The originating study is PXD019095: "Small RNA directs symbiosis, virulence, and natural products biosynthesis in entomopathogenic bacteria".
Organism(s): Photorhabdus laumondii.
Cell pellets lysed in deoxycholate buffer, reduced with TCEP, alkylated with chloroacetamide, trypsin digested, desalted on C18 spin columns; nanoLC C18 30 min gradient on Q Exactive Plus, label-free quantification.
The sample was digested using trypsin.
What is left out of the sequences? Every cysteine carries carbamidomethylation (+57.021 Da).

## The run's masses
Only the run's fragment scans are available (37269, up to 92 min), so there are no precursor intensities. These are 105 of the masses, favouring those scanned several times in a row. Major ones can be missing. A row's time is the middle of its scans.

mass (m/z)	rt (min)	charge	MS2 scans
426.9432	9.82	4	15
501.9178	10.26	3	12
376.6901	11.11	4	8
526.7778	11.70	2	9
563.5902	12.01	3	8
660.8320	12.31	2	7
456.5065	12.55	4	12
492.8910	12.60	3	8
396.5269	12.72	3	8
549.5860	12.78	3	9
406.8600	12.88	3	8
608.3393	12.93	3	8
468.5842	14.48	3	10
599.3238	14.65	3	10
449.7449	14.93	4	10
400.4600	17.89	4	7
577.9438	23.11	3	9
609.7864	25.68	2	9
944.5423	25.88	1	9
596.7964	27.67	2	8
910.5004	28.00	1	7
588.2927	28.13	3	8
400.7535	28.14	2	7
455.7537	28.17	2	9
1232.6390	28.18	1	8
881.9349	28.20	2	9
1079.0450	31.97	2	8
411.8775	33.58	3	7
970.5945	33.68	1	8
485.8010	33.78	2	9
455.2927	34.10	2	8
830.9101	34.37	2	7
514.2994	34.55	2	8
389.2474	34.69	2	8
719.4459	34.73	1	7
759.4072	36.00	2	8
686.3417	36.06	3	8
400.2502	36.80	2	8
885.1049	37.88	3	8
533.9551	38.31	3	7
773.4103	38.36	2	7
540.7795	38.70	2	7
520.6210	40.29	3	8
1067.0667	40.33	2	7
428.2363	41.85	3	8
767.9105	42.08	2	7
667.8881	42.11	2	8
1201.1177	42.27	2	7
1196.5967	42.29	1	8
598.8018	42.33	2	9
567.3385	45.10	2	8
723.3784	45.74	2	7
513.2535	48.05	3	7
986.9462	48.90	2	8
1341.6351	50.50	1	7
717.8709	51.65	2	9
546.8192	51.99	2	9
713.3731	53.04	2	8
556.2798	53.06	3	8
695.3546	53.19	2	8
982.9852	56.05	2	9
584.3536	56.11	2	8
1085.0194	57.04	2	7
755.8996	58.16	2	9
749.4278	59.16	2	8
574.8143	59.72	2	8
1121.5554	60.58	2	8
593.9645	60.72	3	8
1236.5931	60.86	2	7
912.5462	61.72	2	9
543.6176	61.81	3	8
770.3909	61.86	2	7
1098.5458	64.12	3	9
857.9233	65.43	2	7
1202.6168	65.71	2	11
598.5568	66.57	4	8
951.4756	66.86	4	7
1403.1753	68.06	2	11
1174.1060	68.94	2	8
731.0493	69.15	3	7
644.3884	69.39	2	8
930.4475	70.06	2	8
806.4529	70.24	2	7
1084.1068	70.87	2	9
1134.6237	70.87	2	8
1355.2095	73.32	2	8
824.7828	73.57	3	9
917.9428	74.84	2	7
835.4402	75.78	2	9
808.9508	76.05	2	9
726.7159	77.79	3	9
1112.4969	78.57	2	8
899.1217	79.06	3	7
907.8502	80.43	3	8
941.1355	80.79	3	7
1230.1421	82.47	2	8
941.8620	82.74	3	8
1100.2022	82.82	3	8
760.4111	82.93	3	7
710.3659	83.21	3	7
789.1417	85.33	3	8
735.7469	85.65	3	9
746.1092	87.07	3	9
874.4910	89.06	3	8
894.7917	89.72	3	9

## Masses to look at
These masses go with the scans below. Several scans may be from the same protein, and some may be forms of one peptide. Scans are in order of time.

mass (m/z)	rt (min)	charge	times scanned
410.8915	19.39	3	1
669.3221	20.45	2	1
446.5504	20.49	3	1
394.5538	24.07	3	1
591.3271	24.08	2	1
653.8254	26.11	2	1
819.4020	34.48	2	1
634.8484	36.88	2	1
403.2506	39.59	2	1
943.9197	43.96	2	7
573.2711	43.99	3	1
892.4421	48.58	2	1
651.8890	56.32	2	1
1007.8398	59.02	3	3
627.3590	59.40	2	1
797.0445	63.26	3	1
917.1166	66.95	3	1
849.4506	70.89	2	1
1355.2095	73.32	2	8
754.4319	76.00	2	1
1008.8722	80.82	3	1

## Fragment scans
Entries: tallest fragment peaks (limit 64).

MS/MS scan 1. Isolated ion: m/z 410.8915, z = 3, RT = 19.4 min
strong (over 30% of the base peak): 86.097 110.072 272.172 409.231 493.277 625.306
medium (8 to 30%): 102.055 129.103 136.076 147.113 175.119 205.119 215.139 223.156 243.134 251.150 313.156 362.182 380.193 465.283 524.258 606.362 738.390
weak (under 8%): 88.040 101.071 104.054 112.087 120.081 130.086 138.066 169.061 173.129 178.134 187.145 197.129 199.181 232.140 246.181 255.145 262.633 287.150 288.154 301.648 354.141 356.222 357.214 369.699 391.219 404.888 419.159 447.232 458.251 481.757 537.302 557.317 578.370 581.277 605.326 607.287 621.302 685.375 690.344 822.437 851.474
Assigned peaks: y1 +R (175.119), y2 +P (272.172), y3 +H (409.231), y3^2 (205.119), y4 +D (524.258), y4^2 (262.633), y5 +T (625.306), y5^2 (313.156), y6 +I (738.390), y6^2 (369.699), y7 +I (851.474), b2 +HI (251.150), b3 +E (380.193), b4 +I (493.277), b5 +I (606.362), b7 +TD (822.437), y2-17 (255.145), y3-18 (391.219), y8-18^2 (481.757), b3-18 (362.182), a2 (223.156), a4 (465.283), a5 (578.370), p-18^3 (404.888), internal IT-28 (187.145), internal IT-18 (197.129), internal IT (215.139), internal IE (243.134), internal TDH (354.141), internal IEI (356.222), L/I immonium (86.097), D immonium (88.040), E immonium (102.055), H immonium (110.072), R-17 immonium (112.087)
First choice: HIEIITDHPR, probability 99%

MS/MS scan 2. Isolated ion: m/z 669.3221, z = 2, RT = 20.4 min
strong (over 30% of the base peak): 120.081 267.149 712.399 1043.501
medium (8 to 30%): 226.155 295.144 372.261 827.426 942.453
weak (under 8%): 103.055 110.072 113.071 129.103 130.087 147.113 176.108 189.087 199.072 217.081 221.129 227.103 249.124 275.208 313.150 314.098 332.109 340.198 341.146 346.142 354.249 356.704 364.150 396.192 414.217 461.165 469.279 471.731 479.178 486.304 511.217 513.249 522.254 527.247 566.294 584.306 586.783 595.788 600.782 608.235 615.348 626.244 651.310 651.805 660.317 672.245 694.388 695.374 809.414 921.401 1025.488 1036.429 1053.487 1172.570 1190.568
Assigned peaks: y1 +K (147.113), y2 +K (275.208), y3 +P (372.261), y4 +N (486.304), y5 +E (615.348), y6 +P (712.399), y6^2 (356.704), y7 +D (827.426), y7^2 (414.217), y8 +D (942.453), y8^2 (471.731), y9 +T (1043.501), y9^2 (522.254), y10 +F (1190.568), y10^2 (595.788), b2 +FF (295.144), b3 +T (396.192), b4 +D (511.217), b5 +D (626.244), y1-18 (129.103), y1-17 (130.087), y3-18 (354.249), y4-17 (469.279), y6-18 (694.388), y6-17 (695.374), y7-18 (809.414), y9-18 (1025.488), y9-18^2 (513.249), y10-18 (1172.570), y10-18^2 (586.783), b5-18 (608.235), a2 (267.149), p-18^2 (660.317), internal TD-28 (189.087), internal TD-18 (199.072), internal TD (217.081), internal FT-28 (221.129), internal PK (226.155), internal PE (227.103), internal FT (249.124), internal TDD-18 (314.098), internal TDD (332.109), internal NPK (340.198), internal PEN (341.146), internal FTD-18 (346.142), internal FTD (364.150), internal FTDD (479.178), internal PENPK (566.294), F immonium (120.081)
First choice: FFTDDPENPKK, probability 99%

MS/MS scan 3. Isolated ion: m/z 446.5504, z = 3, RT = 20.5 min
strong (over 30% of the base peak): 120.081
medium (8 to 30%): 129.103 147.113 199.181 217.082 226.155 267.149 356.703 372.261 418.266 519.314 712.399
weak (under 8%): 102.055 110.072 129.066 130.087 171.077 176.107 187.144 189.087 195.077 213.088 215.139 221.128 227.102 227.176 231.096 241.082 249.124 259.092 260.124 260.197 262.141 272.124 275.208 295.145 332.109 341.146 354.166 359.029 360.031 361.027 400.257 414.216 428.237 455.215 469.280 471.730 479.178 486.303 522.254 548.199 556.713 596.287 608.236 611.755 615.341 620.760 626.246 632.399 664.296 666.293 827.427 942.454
The same neutral mass as scan 2, in a different charge state and at about the same time. Shared peaks include scan 2's y5, y6, y6^2, y7, y7^2, y8, y8^2 and y9^2.
Assigned peaks: y1 +K (147.113), y2 +K (275.208), y3 +P (372.261), y4 +N (486.303), y5 +E (615.341), y6 +P (712.399), y6^2 (356.703), y7 +D (827.427), y7^2 (414.216), y8 +D (942.454), y8^2 (471.730), y9^2 +T (522.254), b2 +FF (295.145), b5 +TDD (626.246), y1-18 (129.103), y1-17 (130.087), y4-17 (469.280), b5-18 (608.236), a2 (267.149), internal TD-28 (189.087), internal DP (213.088), internal TD (217.082), internal FT-28 (221.128), internal PK (226.155), internal PE (227.102), internal FT (249.124), internal TDD (332.109), internal PEN (341.146), internal FTDD (479.178), E immonium (102.055), F immonium (120.081)
First choice: FFTDDPENPKK, probability 99%

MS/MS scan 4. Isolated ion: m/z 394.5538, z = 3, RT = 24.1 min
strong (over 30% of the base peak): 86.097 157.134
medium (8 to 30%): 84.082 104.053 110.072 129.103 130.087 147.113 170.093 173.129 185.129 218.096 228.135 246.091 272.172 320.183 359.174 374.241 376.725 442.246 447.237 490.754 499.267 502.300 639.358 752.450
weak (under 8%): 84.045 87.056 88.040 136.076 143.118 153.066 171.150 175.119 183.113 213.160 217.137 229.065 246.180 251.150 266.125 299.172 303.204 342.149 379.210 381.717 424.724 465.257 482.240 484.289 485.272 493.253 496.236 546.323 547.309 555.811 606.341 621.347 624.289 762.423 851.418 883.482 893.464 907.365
Assigned peaks: y1 +K (147.113), y2 +V (246.180), y3 +G (303.204), y4 +A (374.241), y5 +Q (502.300), y6 +H (639.358), y6^2 (320.183), y7 +L (752.450), y7^2 (376.725), y8 +M (883.482), y8^2 (442.246), y9^2 +N (499.267), y10^2 +L (555.811), b2 +AL (185.129), b3 +N (299.172), y1-18 (129.103), y1-17 (130.087), y5-17 (485.272), y9-17^2 (490.754), a2 (157.134), internal NM-28 (218.096), internal LN (228.135), internal NM (246.091), internal LH (251.150), internal HQ (266.125), internal LNM (359.174), internal LHQ (379.210), internal NMLH (496.236), Q-17 immonium (84.045), K-17 immonium (84.082), L/I immonium (86.097), N immonium (87.056), M immonium (104.053), H immonium (110.072)
First choice: ALNMLHQAGVK, probability 99%

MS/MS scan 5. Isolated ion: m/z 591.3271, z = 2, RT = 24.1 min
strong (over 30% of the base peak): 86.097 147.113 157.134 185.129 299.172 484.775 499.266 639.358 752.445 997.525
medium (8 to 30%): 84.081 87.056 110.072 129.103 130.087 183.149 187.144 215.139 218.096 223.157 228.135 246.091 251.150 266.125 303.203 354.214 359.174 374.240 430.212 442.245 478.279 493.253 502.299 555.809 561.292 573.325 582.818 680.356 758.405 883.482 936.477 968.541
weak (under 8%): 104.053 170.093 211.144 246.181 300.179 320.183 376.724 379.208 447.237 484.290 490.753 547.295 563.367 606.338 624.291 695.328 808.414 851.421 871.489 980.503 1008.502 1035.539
Same neutral mass as scan 4, in a different charge state and at about the same time. The peaks in common include scan 4's y6, y6^2, y7, y7^2, y8, y8^2, y9^2 and y10^2.
Assigned peaks: y1 +K (147.113), y2 +V (246.181), y3 +G (303.203), y4 +A (374.240), y5 +Q (502.299), y6 +H (639.358), y6^2 (320.183), y7 +L (752.445), y7^2 (376.724), y8 +M (883.482), y8^2 (442.245), y9 +N (997.525), y9^2 (499.266), y10^2 +L (555.809), b2 +AL (185.129), b3 +N (299.172), b4 +M (430.212), b6 +LH (680.356), b7 +Q (808.414), b9 +AG (936.477), b10 +V (1035.539), y1-18 (129.103), y1-17 (130.087), y9-17 (980.503), y9-17^2 (490.753), y10-17^2 (547.295), a2 (157.134), p-17^2 (582.818), internal NM-28 (218.096), internal LH-28 (223.157), internal LN (228.135), internal NM (246.091), internal LH (251.150), internal HQ (266.125), internal LNM (359.174), internal LHQ (379.208), K-17 immonium (84.081), L/I immonium (86.097), N immonium (87.056), M immonium (104.053), H immonium (110.072), b3+i (300.179)
First choice: ALNMLHQAGVK, probability 99%
Further peaks fit a co-eluting peptide: ITPIGQPVTEK (2+, m/z 591.84): b2 (215.139), y5 (573.325), y7 (758.405), y8 (871.489), y9 (968.541)

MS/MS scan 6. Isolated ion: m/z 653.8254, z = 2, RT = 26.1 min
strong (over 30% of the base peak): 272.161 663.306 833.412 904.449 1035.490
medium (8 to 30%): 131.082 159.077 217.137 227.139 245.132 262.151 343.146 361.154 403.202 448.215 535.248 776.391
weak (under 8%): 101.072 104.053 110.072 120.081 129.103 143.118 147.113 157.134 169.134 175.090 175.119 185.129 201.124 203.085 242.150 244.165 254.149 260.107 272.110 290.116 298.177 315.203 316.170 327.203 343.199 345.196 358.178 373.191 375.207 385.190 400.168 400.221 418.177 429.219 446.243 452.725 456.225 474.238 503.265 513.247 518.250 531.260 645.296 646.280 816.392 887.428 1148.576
Assigned peaks: y1 +R (175.119), y2 +S (262.151), y4 +GE (448.215), y5 +S (535.248), y6 +Q (663.306), y7 +I (776.391), y8 +G (833.412), y9 +A (904.449), y9^2 (452.725), y10 +M (1035.490), y10^2 (518.250), y11 +I (1148.576), b2 +SA (159.077), b3 +I (272.161), b4 +M (403.202), b5 +A (474.238), b6 +G (531.260), y6-17 (646.280), y8-17 (816.392), y9-17 (887.428), b3-18 (254.149), b4-18 (385.190), b5-18 (456.225), b6-18 (513.247), a2 (131.082), a3 (244.165), a4 (375.207), a5 (446.243), a6 (503.265), internal AI-28 (157.134), internal MA-28 (175.090), internal AI (185.129), internal MA (203.085), internal IM-28 (217.137), internal IQ (242.150), internal IM (245.132), internal MAG (260.107), internal AIM (316.170), internal IMAG (373.191), Q immonium (101.072), M immonium (104.053)
First choice: SAIMAGIQSGESR, probability 99%

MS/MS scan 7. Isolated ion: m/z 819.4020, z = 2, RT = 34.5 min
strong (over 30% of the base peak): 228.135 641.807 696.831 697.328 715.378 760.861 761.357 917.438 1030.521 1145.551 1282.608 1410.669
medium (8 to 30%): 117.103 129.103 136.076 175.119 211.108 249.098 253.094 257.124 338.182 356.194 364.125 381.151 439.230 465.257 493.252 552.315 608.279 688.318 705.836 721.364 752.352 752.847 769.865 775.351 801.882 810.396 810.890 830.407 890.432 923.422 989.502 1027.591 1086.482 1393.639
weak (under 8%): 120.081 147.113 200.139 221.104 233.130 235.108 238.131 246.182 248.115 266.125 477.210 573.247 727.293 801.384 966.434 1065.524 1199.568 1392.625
Assigned peaks: y1 +R (175.119), y2 +Y (338.182), y3 +T (439.230), y4 +I (552.315), y5 +Y (715.378), y6 +D (830.407), y7 +S (917.438), y8 +L (1030.521), y9 +D (1145.551), y10 +H (1282.608), y10^2 (641.807), y11 +Q (1410.669), y11^2 (705.836), y12^2 +Q (769.865), b2 +VQ (228.135), b3 +Q (356.194), b4 +H (493.252), b5 +D (608.279), b6 +L (721.364), b8 +SD (923.422), b9 +Y (1086.482), b10 +I (1199.568), y11-17 (1393.639), y11-18^2 (696.831), y11-17^2 (697.328), y12-18^2 (760.861), y12-17^2 (761.357), b2-17 (211.108), a2 (200.139), a4 (465.257), p-18^2 (810.396), p-17^2 (810.890), internal QH-28 (238.131), internal HD (253.094), internal QQ (257.124), internal QH (266.125), internal QHD (381.151), Y immonium (136.076)
First choice: VQQHDLSDYITYR, probability 99%

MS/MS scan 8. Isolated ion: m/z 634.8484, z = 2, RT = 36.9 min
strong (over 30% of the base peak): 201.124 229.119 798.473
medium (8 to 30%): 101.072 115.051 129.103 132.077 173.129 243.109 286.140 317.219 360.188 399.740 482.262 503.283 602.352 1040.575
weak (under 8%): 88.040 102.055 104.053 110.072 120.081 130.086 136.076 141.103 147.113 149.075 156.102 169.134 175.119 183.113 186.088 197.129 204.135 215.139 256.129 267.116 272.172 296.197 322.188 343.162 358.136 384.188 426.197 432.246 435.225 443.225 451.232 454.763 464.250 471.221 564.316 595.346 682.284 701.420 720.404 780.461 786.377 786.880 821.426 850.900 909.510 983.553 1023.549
Assigned peaks: y1 +K (147.113), y2 +G (204.135), y3 +L (317.219), y4 +D (432.246), y5 +A (503.283), y6 +V (602.352), y7 +V (701.420), y8 +P (798.473), y8^2 (399.740), y10 +GQ (983.553), y11 +G (1040.575), b2 +DI (229.119), b3 +G (286.140), b4 +G (343.162), b5 +Q (471.221), y1-18 (129.103), y1-17 (130.086), y8-18 (780.461), y9-17 (909.510), y9-18^2 (454.763), y11-17 (1023.549), a1 (88.040), a2 (201.124), a5 (443.225), internal GG (115.051), internal PV-28 (169.134), internal GQ (186.088), internal PV (197.129), internal GGQ (243.109), internal PVV (296.197), internal PVVAD (482.262), internal PVVADL (595.346), Q immonium (101.072)
First choice: DIGGQPVVADLGK, probability 99%

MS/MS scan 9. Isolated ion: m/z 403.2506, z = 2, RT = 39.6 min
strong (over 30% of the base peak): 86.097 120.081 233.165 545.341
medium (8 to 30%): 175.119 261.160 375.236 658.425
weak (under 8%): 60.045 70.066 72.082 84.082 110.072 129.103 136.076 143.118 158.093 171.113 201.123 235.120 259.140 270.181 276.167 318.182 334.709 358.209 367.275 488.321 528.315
Assigned peaks: y1 +R (175.119), y2 +T (276.167), y3 +V (375.236), y4 +L (488.321), y5 +G (545.341), y6 +L (658.425), b2 +FL (261.160), b3 +G (318.182), y1-17 (158.093), y2-17 (259.140), y3-17 (358.209), y5-17 (528.315), a2 (233.165), internal LG-28 (143.118), internal LG (171.113), internal VT (201.123), internal GLV (270.181), V immonium (72.082), L/I immonium (86.097), F immonium (120.081)
First choice: FLGLVTR, probability 99%

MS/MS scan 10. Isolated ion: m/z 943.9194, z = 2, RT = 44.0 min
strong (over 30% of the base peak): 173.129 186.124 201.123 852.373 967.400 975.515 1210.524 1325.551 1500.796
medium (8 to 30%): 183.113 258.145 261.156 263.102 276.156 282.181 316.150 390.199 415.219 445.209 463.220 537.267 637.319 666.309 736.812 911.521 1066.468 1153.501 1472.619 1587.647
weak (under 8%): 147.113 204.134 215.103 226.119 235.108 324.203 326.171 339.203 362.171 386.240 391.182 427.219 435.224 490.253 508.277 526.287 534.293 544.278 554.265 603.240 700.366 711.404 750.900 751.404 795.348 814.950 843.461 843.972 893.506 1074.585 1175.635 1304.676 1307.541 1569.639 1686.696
Assigned peaks: nothing assigned
First choice: unassigned
A peptide near this m/z would explain some peaks: TVGKPVETVPQIFVDEK (2+, m/z 943.52): y1 (147.113), b2 (201.123), b3 (258.145), y2 (276.156), b4 (386.240), y3 (391.182), y4 (490.253), y5 (637.319), b7 (711.404), b9 (911.521), y8 (975.515), y9 (1074.585), y10 (1175.635), y11 (1304.676), y13 (1500.796)

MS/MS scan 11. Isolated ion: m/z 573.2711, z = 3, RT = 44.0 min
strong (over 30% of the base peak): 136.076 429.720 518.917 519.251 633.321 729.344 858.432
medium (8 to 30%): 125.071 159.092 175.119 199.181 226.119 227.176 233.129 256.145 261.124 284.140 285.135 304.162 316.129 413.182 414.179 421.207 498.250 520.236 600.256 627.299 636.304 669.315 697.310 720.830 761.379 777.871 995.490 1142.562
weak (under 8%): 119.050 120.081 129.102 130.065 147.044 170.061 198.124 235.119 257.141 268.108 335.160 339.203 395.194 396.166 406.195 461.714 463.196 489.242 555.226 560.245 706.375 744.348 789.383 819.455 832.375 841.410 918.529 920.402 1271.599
Assigned peaks: y1 +R (175.119), y2 +E (304.162), y4 +SE (520.236), y5 +L (633.321), y6 +Q (761.379), y7 +P (858.432), y7^2 (429.720), y8 +H (995.490), y8^2 (498.250), y9 +F (1142.562), y10 +E (1271.599), y10^2 (636.304), y11^2 +W (729.344), y12^2 +P (777.871), y12^3 (518.917), b2 +YP (261.124), y6-17 (744.348), y7-17 (841.410), y7-17^2 (421.207), y8-18^2 (489.242), y10-18^2 (627.299), y11-17^2 (720.830), a2 (233.129), internal PQ-28 (198.124), internal PQ (226.119), internal HP (235.119), internal PW-28 (256.145), internal FH-28 (257.141), internal PW (284.140), internal FH (285.135), internal WE (316.129), internal PQL (339.203), internal EFH-18 (396.166), internal PWE (413.182), internal EFH (414.179), internal WEF (463.196), internal PWEF (560.245), internal WEFH (600.256), internal PWEFH (697.310), F immonium (120.081), Y immonium (136.076), W immonium (159.092), y12^3+i (519.251)
First choice: YPWEFHPQLSEER, probability 99%

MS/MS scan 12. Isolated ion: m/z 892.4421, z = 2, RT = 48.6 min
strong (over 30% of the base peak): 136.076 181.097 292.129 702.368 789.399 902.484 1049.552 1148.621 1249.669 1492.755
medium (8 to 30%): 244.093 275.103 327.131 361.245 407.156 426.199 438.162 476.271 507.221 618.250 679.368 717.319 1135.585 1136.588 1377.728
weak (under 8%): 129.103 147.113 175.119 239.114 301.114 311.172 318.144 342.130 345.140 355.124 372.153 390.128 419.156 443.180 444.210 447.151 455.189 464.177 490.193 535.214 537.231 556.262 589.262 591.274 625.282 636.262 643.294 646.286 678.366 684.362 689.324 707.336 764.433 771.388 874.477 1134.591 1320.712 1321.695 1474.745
Assigned peaks: y1 +K (147.113), y3 +TL (361.245), y4 +D (476.271), y6 +PE (702.368), y7 +S (789.399), y8 +I (902.484), y9 +F (1049.552), y10 +V (1148.621), y11 +T (1249.669), y12 +A (1320.712), y13 +G (1377.728), y14 +D (1492.755), b2 +YQ (292.129), b3 +D (407.156), b4 +G (464.177), b5 +A (535.214), b6 +T (636.262), y1-18 (129.103), y6-18 (684.362), y7-18 (771.388), y14-18 (1474.745), b2-17 (275.103), b3-17 (390.128), b4-17 (447.151), b6-18 (618.250), b7-18 (717.319), a5 (507.221), internal QD (244.093), internal QDG (301.114), internal PED (342.130), internal DGAT (345.140), internal QDGA (372.153), internal PEDT (443.180), internal PEDTL (556.262), Y immonium (136.076), y12+i (1321.695)
First choice: YQDGATVFISPEDTLK, probability 99%

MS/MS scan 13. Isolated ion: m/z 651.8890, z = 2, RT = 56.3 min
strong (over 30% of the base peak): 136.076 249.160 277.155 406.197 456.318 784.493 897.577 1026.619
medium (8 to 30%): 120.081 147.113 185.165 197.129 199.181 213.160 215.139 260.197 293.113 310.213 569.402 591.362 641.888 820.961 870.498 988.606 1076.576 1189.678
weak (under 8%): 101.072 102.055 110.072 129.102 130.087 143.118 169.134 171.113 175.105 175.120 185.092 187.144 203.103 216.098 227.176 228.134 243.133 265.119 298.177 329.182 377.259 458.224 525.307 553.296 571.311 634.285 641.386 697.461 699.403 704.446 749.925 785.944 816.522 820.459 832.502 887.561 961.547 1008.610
Assigned peaks: y1 +K (147.113), y2 +L (260.197), y4 +PV (456.318), y5 +L (569.402), y6 +Q (697.461), y7 +S (784.493), y8 +I (897.577), y9 +E (1026.619), y10 +Y (1189.678), b2 +LY (277.155), b3 +E (406.197), y1-18 (129.102), y1-17 (130.087), y9-18 (1008.610), a2 (249.160), internal PV-28 (169.134), internal VL-28 (185.165), internal PV (197.129), internal VL (213.160), internal EI-28 (215.139), internal SQ (216.098), internal EI (243.133), internal YE-28 (265.119), internal YE (293.113), internal LPV (310.213), internal ISQ (329.182), internal EISQ (458.224), Q immonium (101.072), E immonium (102.055), Y immonium (136.076)
First choice: LYEISQLPVLK, probability 99%

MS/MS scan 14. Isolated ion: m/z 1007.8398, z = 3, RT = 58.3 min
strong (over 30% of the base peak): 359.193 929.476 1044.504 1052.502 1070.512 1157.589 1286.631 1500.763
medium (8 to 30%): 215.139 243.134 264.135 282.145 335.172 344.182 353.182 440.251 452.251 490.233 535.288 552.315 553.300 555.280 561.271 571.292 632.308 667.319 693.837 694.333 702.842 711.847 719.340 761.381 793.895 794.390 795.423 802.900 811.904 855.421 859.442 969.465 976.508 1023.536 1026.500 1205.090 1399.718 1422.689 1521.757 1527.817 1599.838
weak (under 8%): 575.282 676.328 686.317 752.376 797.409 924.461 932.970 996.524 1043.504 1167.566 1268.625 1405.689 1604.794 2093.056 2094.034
Assigned peaks: y3 +PDK (359.193), y4 +M (490.233), y5 +A (561.271), y6 +A (632.308), y7 +S (719.340), y9 +PI (929.476), y10 +D (1044.504), y11 +L (1157.589), y12 +E (1286.631), y13 +I (1399.718), y14 +T (1500.763), y15 +V (1599.838), y19^2 (976.508), b5 (552.315), b8 +STD (855.421), b9 +N (969.465), b10 +T (1070.512), b11 +P (1167.566), b13^2 +PS (676.328), b14 +A (1422.689), b14^2 (711.847), b15 +V (1521.757), b15^2 (761.381), b16^2 +T (811.904), b18^2 +IE (932.970), b20 +LD (2093.056), y10-18 (1026.500), y12-18 (1268.625), b10-18 (1052.502), b11-18^2 (575.282), b13-18^2 (667.319), b14-18^2 (702.842), b15-18^2 (752.376), b16-18 (1604.794), b16-18^2 (802.900), b17-18^2 (859.442), b18-17^2 (924.461), internal TL (215.139), internal IE (243.134), internal PPS-18 (264.135), internal PPS (282.145), internal TIE (344.182), internal PPSA (353.182), internal PISAA (440.251), internal PPSAV (452.251), internal PPSAVT (553.300), internal PISAAM (571.292), b20+i (2094.034)
First choice: ISTLHSTDNTPPSAVTIELDPISAAMPDK, probability 99%

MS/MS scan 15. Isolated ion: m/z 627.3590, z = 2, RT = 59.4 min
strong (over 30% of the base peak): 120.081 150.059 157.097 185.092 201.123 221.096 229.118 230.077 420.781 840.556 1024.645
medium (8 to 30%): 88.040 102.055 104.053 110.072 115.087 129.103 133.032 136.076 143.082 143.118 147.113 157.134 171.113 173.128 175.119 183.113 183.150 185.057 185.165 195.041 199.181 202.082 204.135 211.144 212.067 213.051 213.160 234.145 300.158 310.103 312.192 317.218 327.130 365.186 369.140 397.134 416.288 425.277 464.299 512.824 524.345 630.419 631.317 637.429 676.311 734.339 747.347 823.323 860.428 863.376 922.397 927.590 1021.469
Assigned peaks: y1 +K (147.113), y2 +G (204.135), y3 +L (317.218), y4 +V (416.288), y6 +TI (630.419), y8 +PL (840.556), y8^2 (420.781), y9 +S (927.590), y9^2 (464.299), y10 +P (1024.645), y10^2 (512.824), b2 +DN (230.077), b3 +P (327.130), y1-18 (129.103), b2-18 (212.067), b2-17 (213.051), b3-17 (310.103), b4-17 (397.134), a1 (88.040), a2 (202.082), internal PLT (312.192), internal PLTI (425.277), internal PLTIV (524.345), internal PLTIVL (637.429)
First choice: DNPSPLTIVLGK, probability 99%

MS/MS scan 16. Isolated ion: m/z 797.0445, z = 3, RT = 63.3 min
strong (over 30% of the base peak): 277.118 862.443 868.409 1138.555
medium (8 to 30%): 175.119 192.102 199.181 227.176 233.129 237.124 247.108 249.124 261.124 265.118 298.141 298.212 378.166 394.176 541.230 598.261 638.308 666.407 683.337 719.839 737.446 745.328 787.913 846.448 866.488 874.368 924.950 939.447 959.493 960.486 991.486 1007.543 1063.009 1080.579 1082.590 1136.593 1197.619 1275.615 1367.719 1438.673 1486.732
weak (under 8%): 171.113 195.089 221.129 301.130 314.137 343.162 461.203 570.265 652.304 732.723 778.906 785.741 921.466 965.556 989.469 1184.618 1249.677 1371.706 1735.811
Assigned peaks: y1 +R (175.119), y5 (652.304), y7 +PI (862.443), y8 +E (991.486), y9 +F (1138.555), y10 +H (1275.615), y10^2 (638.308), y11 +Y (1438.673), y11^2 (719.839), y14 +PAE (1735.811), y14^2 (868.409), y15^2 +I (924.950), y16^2 +E (989.469), y17^2 +F (1063.009), b2 +YT (265.118), b4 +FE (541.230), b2-18 (247.108), b3-18 (394.176), a2 (237.124), internal TF-28 (221.129), internal TF (249.124), internal FE (277.118), internal PAE (298.141), internal YH (301.130), internal TFE (378.166), internal PAEY (461.203), internal PAEYH (598.261), internal PAEYHF (745.328)
First choice: YTFEIPAEYHFEPISEFNR, probability 99%
Further peaks fit a co-eluting peptide: IIAVDPYIYIASGAK (2+, m/z 797.45): b2 (227.176), b3 (298.212), y10 (1082.590), y11 (1197.619), y13 (1367.719)

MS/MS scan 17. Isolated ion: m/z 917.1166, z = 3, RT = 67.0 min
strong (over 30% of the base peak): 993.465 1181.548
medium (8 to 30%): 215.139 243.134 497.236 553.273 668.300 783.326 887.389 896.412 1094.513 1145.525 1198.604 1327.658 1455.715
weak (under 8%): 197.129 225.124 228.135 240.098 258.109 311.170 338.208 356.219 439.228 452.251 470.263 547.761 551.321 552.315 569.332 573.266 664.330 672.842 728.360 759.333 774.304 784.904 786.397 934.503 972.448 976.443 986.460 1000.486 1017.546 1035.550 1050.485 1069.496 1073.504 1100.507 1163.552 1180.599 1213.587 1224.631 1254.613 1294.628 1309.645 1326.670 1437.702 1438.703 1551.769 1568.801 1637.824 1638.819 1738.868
Assigned peaks: y3 +YTR (439.228), y4 +N (553.273), y5 +D (668.300), y6 +D (783.326), y7 +L (896.412), y8 +P (993.465), y8^2 (497.236), y9 +T (1094.513), y9^2 (547.761), y10 +S (1181.548), y11 +L (1294.628), b2 +EL (243.134), b3 +L (356.219), b4 +N (470.263), b5 +V (569.332), b8 +LDH (934.503), b9 +T (1035.550), b10 +Y (1198.604), b11 +E (1327.658), b11^2 (664.330), b12 +Q (1455.715), b12^2 (728.360), b13 +L (1568.801), b13^2 (784.904), y8-17 (976.443), b2-18 (225.124), b3-18 (338.208), b4-18 (452.251), b5-18 (551.321), b9-18 (1017.546), b10-18 (1180.599), b11-18 (1309.645), b12-18 (1437.702), b12-17 (1438.703), b14-18 (1637.824), b14-17 (1638.819), b15-18 (1738.868), a2 (215.139), internal LN (228.135), internal EQ-18 (240.098), internal EQ (258.109), b5-18+i (552.315)
First choice: ELLNVLDHTYEQLSTPLDDNYTR, probability 99%

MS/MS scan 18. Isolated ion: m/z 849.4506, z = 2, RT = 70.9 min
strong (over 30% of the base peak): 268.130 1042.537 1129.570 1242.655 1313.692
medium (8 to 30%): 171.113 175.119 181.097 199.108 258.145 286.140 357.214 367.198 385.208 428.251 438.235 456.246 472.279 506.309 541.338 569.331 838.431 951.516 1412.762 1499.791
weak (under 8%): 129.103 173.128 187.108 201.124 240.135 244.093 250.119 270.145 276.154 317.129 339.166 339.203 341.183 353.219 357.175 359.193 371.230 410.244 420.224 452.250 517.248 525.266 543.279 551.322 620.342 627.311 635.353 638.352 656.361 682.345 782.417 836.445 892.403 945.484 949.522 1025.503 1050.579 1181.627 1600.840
Assigned peaks: y1 +R (175.119), y4 +AFI (506.309), y5 +E (635.353), y6 +F (782.417), y7 +Y (945.484), y8 +P (1042.537), y9 +S (1129.570), y10 +L (1242.655), y11 +A (1313.692), y12 +V (1412.762), y13 +S (1499.791), y14 +T (1600.840), b2 +PT (199.108), b3 +S (286.140), b4 +V (385.208), b5 +A (456.246), b6 +L (569.331), b7 +S (656.361), y8-17 (1025.503), b2-18 (181.097), b3-18 (268.130), b4-18 (367.198), b5-18 (438.235), b6-18 (551.322), b7-18 (638.352), a2 (171.113), a3 (258.145), a4 (357.214), a5 (428.251), a6 (541.338), internal SV (187.108), internal TSVA (359.193), internal SVAL (371.230)
First choice: PTSVALSPYFEAFIR, probability 99%
Further peaks fit a co-eluting peptide: SLMNAMVIGVTEGFTK (2+, m/z 849.44): b2 (201.124), y4 (452.250), b5 (517.248), y6 (682.345), y8 (838.431), y9 (951.516), y10 (1050.579), y11 (1181.627)

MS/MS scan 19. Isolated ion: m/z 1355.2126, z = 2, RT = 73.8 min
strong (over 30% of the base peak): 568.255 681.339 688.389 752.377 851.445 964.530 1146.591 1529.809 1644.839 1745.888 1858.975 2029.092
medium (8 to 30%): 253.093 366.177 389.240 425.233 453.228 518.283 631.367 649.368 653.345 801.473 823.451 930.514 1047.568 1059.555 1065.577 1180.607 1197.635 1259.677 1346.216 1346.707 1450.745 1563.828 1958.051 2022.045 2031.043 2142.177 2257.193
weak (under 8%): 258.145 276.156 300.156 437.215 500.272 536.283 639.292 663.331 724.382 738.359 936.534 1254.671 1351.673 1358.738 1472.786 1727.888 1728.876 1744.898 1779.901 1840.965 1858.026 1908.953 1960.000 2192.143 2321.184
Assigned peaks: nothing assigned
First choice: unassigned

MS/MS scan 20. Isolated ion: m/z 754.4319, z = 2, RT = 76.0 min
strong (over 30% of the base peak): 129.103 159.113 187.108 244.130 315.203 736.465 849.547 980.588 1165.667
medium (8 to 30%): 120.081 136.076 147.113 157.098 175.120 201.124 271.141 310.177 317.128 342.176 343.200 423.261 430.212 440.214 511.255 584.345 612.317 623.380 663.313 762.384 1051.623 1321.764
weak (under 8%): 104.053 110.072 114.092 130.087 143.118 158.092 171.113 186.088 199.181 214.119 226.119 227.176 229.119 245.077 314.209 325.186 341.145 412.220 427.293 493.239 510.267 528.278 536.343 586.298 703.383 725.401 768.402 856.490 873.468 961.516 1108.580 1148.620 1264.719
Assigned peaks: y1 +K (147.113), y2 +Y (310.177), y3 +L (423.261), y4 +I (536.343), y5 +S (623.380), y6 +L (736.465), y7 +I (849.547), y8 +M (980.588), y9 +A (1051.623), y10 +N (1165.667), y12 +GV (1321.764), b2 +SV (187.108), b3 +G (244.130), b4 +V (343.200), b6 +NA (528.278), y1-18 (129.103), y1-17 (130.087), b3-18 (226.119), b4-18 (325.186), b5-17 (440.214), b6-18 (510.267), b6-17 (511.255), a2 (159.113), a4 (315.203), internal VG (157.098), internal NA-28 (158.092), internal NA (186.088), internal IL-28 (199.181), internal LS (201.124), internal VN (214.119), internal IL (227.176), internal GVN (271.141), internal ILS (314.209), internal NAM (317.128), internal GVNA (342.176), internal ILSI (427.293), internal NAMI (430.212), M immonium (104.053), Y immonium (136.076)
First choice: SVGVNAMILSILYK, probability 99%

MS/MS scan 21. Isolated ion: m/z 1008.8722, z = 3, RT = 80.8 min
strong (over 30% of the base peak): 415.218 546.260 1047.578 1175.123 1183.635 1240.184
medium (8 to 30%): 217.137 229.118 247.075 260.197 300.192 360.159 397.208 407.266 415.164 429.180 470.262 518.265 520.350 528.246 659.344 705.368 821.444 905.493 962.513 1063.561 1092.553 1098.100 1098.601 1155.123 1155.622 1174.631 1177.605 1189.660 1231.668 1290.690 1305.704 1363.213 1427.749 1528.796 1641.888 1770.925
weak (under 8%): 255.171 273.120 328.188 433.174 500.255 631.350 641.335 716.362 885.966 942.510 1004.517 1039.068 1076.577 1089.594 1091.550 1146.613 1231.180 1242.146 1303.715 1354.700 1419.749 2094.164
Assigned peaks: y2 +IK (260.197), y3 +F (407.266), y4 +L (520.350), y7 +PCQ (905.493), y8 +G (962.513), y9 +T (1063.561), y10 +N (1177.605), y11 +L (1290.690), y12 +H (1427.749), y13 +T (1528.796), y14 +L (1641.888), y14^2 (821.444), y15 +E (1770.925), y15^2 (885.966), y16^2 +L (942.510), y18^2 +PL (1047.578), y19^2 +T (1098.100), y20^2 +N (1155.123), y21^2 +G (1183.635), y22^2 +I (1240.184), y23^2 +M (1305.704), y24^2 +D (1363.213), y25^2 +L (1419.749), b3 +SVL (300.192), b4 +D (415.218), b5 +M (546.260), b6 +I (659.344), b7 +G (716.362), y12-18^2 (705.368), y18-17^2 (1039.068), y19-17^2 (1089.594), y20-17^2 (1146.613), y21-18^2 (1174.631), y21-17^2 (1175.123), y22-18^2 (1231.180), y22-17^2 (1231.668), y24-17^2 (1354.700), b4-18 (397.208), b5-18 (528.246), b6-18 (641.335), a5 (518.265), a6 (631.350), internal LD (229.118), internal DM (247.075), internal GNT (273.120), internal VLD (328.188), internal LDM (360.159), y19^2+i (1098.601), y20^2+i (1155.622)
First choice: SVLDMIGNTPLLELTHLNTGPCQLFIK, probability 99%

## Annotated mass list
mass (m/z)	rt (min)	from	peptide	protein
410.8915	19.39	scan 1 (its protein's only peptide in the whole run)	HIEIITDHPR	Bacteriocin immunity protein (A0A6L9JM30) (rests on one peptide)
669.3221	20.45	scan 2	FFTDDPENPKK	Uncharacterized protein (A0A6L9JN25)
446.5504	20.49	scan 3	FFTDDPENPKK	Uncharacterized protein (A0A6L9JN25)
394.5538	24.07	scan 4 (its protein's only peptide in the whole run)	ALNMLHQAGVK	tolR (rests on one peptide)
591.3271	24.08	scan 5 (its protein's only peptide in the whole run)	ALNMLHQAGVK	tolR (rests on one peptide)
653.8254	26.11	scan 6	SAIMAGIQSGESR	Antitoxin ParD (A0A6L9JN51)
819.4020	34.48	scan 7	VQQHDLSDYITYR	Cysteine synthase B (A0A6L9JPC8)
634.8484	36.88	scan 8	DIGGQPVVADLGK	DNA translocase FtsK (A0A6L9JER3)
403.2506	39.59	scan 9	FLGLVTR	Cysteine synthase B (A0A6L9JPC8)
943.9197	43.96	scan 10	not assigned	-
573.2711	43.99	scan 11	YPWEFHPQLSEER	Uncharacterized protein (A0A6L9JN25)
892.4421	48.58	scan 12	YQDGATVFISPEDTLK	Cysteine synthase B (A0A6L9JPC8)
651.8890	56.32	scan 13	LYEISQLPVLK	Cysteine synthase B (A0A6L9JPC8)
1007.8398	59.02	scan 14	ISTLHSTDNTPPSAVTIELDPISAAMPDK	Uncharacterized protein (A0A6L9JN25)
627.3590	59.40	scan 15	DNPSPLTIVLGK	DNA translocase FtsK (A0A6L9JER3)
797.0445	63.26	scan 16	YTFEIPAEYHFEPISEFNR	DNA translocase FtsK (A0A6L9JER3)
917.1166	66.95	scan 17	ELLNVLDHTYEQLSTPLDDNYTR	Uncharacterized protein (A0A6L9JN25)
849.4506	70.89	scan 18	PTSVALSPYFEAFIR	Antitoxin ParD (A0A6L9JN51)
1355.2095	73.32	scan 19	not assigned	-
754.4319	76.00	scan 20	SVGVNAMILSILYK	DNA translocase FtsK (A0A6L9JER3)
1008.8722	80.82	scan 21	SVLDMIGNTPLLELTHLNTGPCQLFIK	Cysteine synthase B (A0A6L9JPC8)

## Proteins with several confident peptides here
- Scans 2, 3, 11, 14 and 17: 4 peptides of Uncharacterized protein (GPY51_09625, A0A6L9JN25). These scans cover residues 6-18, 25-47, 91-101 and 162-190 of its 199 residues.
- Scans 6 and 18: 2 peptides of Antitoxin ParD (GPY51_15620, A0A6L9JN51). These scans cover residues 2-16 and 52-64 of its 87 residues.
- Scans 7, 9, 12, 13 and 21: 5 peptides of Cysteine synthase B (GPY51_20795, A0A6L9JPC8). These scans cover residues 6-32, 325-353, 361-371 and 437-443 of its 455 residues.
- Scans 8, 15, 16 and 20: 4 peptides of DNA translocase FtsK (GPY51_00395, A0A6L9JER3). These scans cover residues 322-340, 758-782 and 797-810 of its 1129 residues.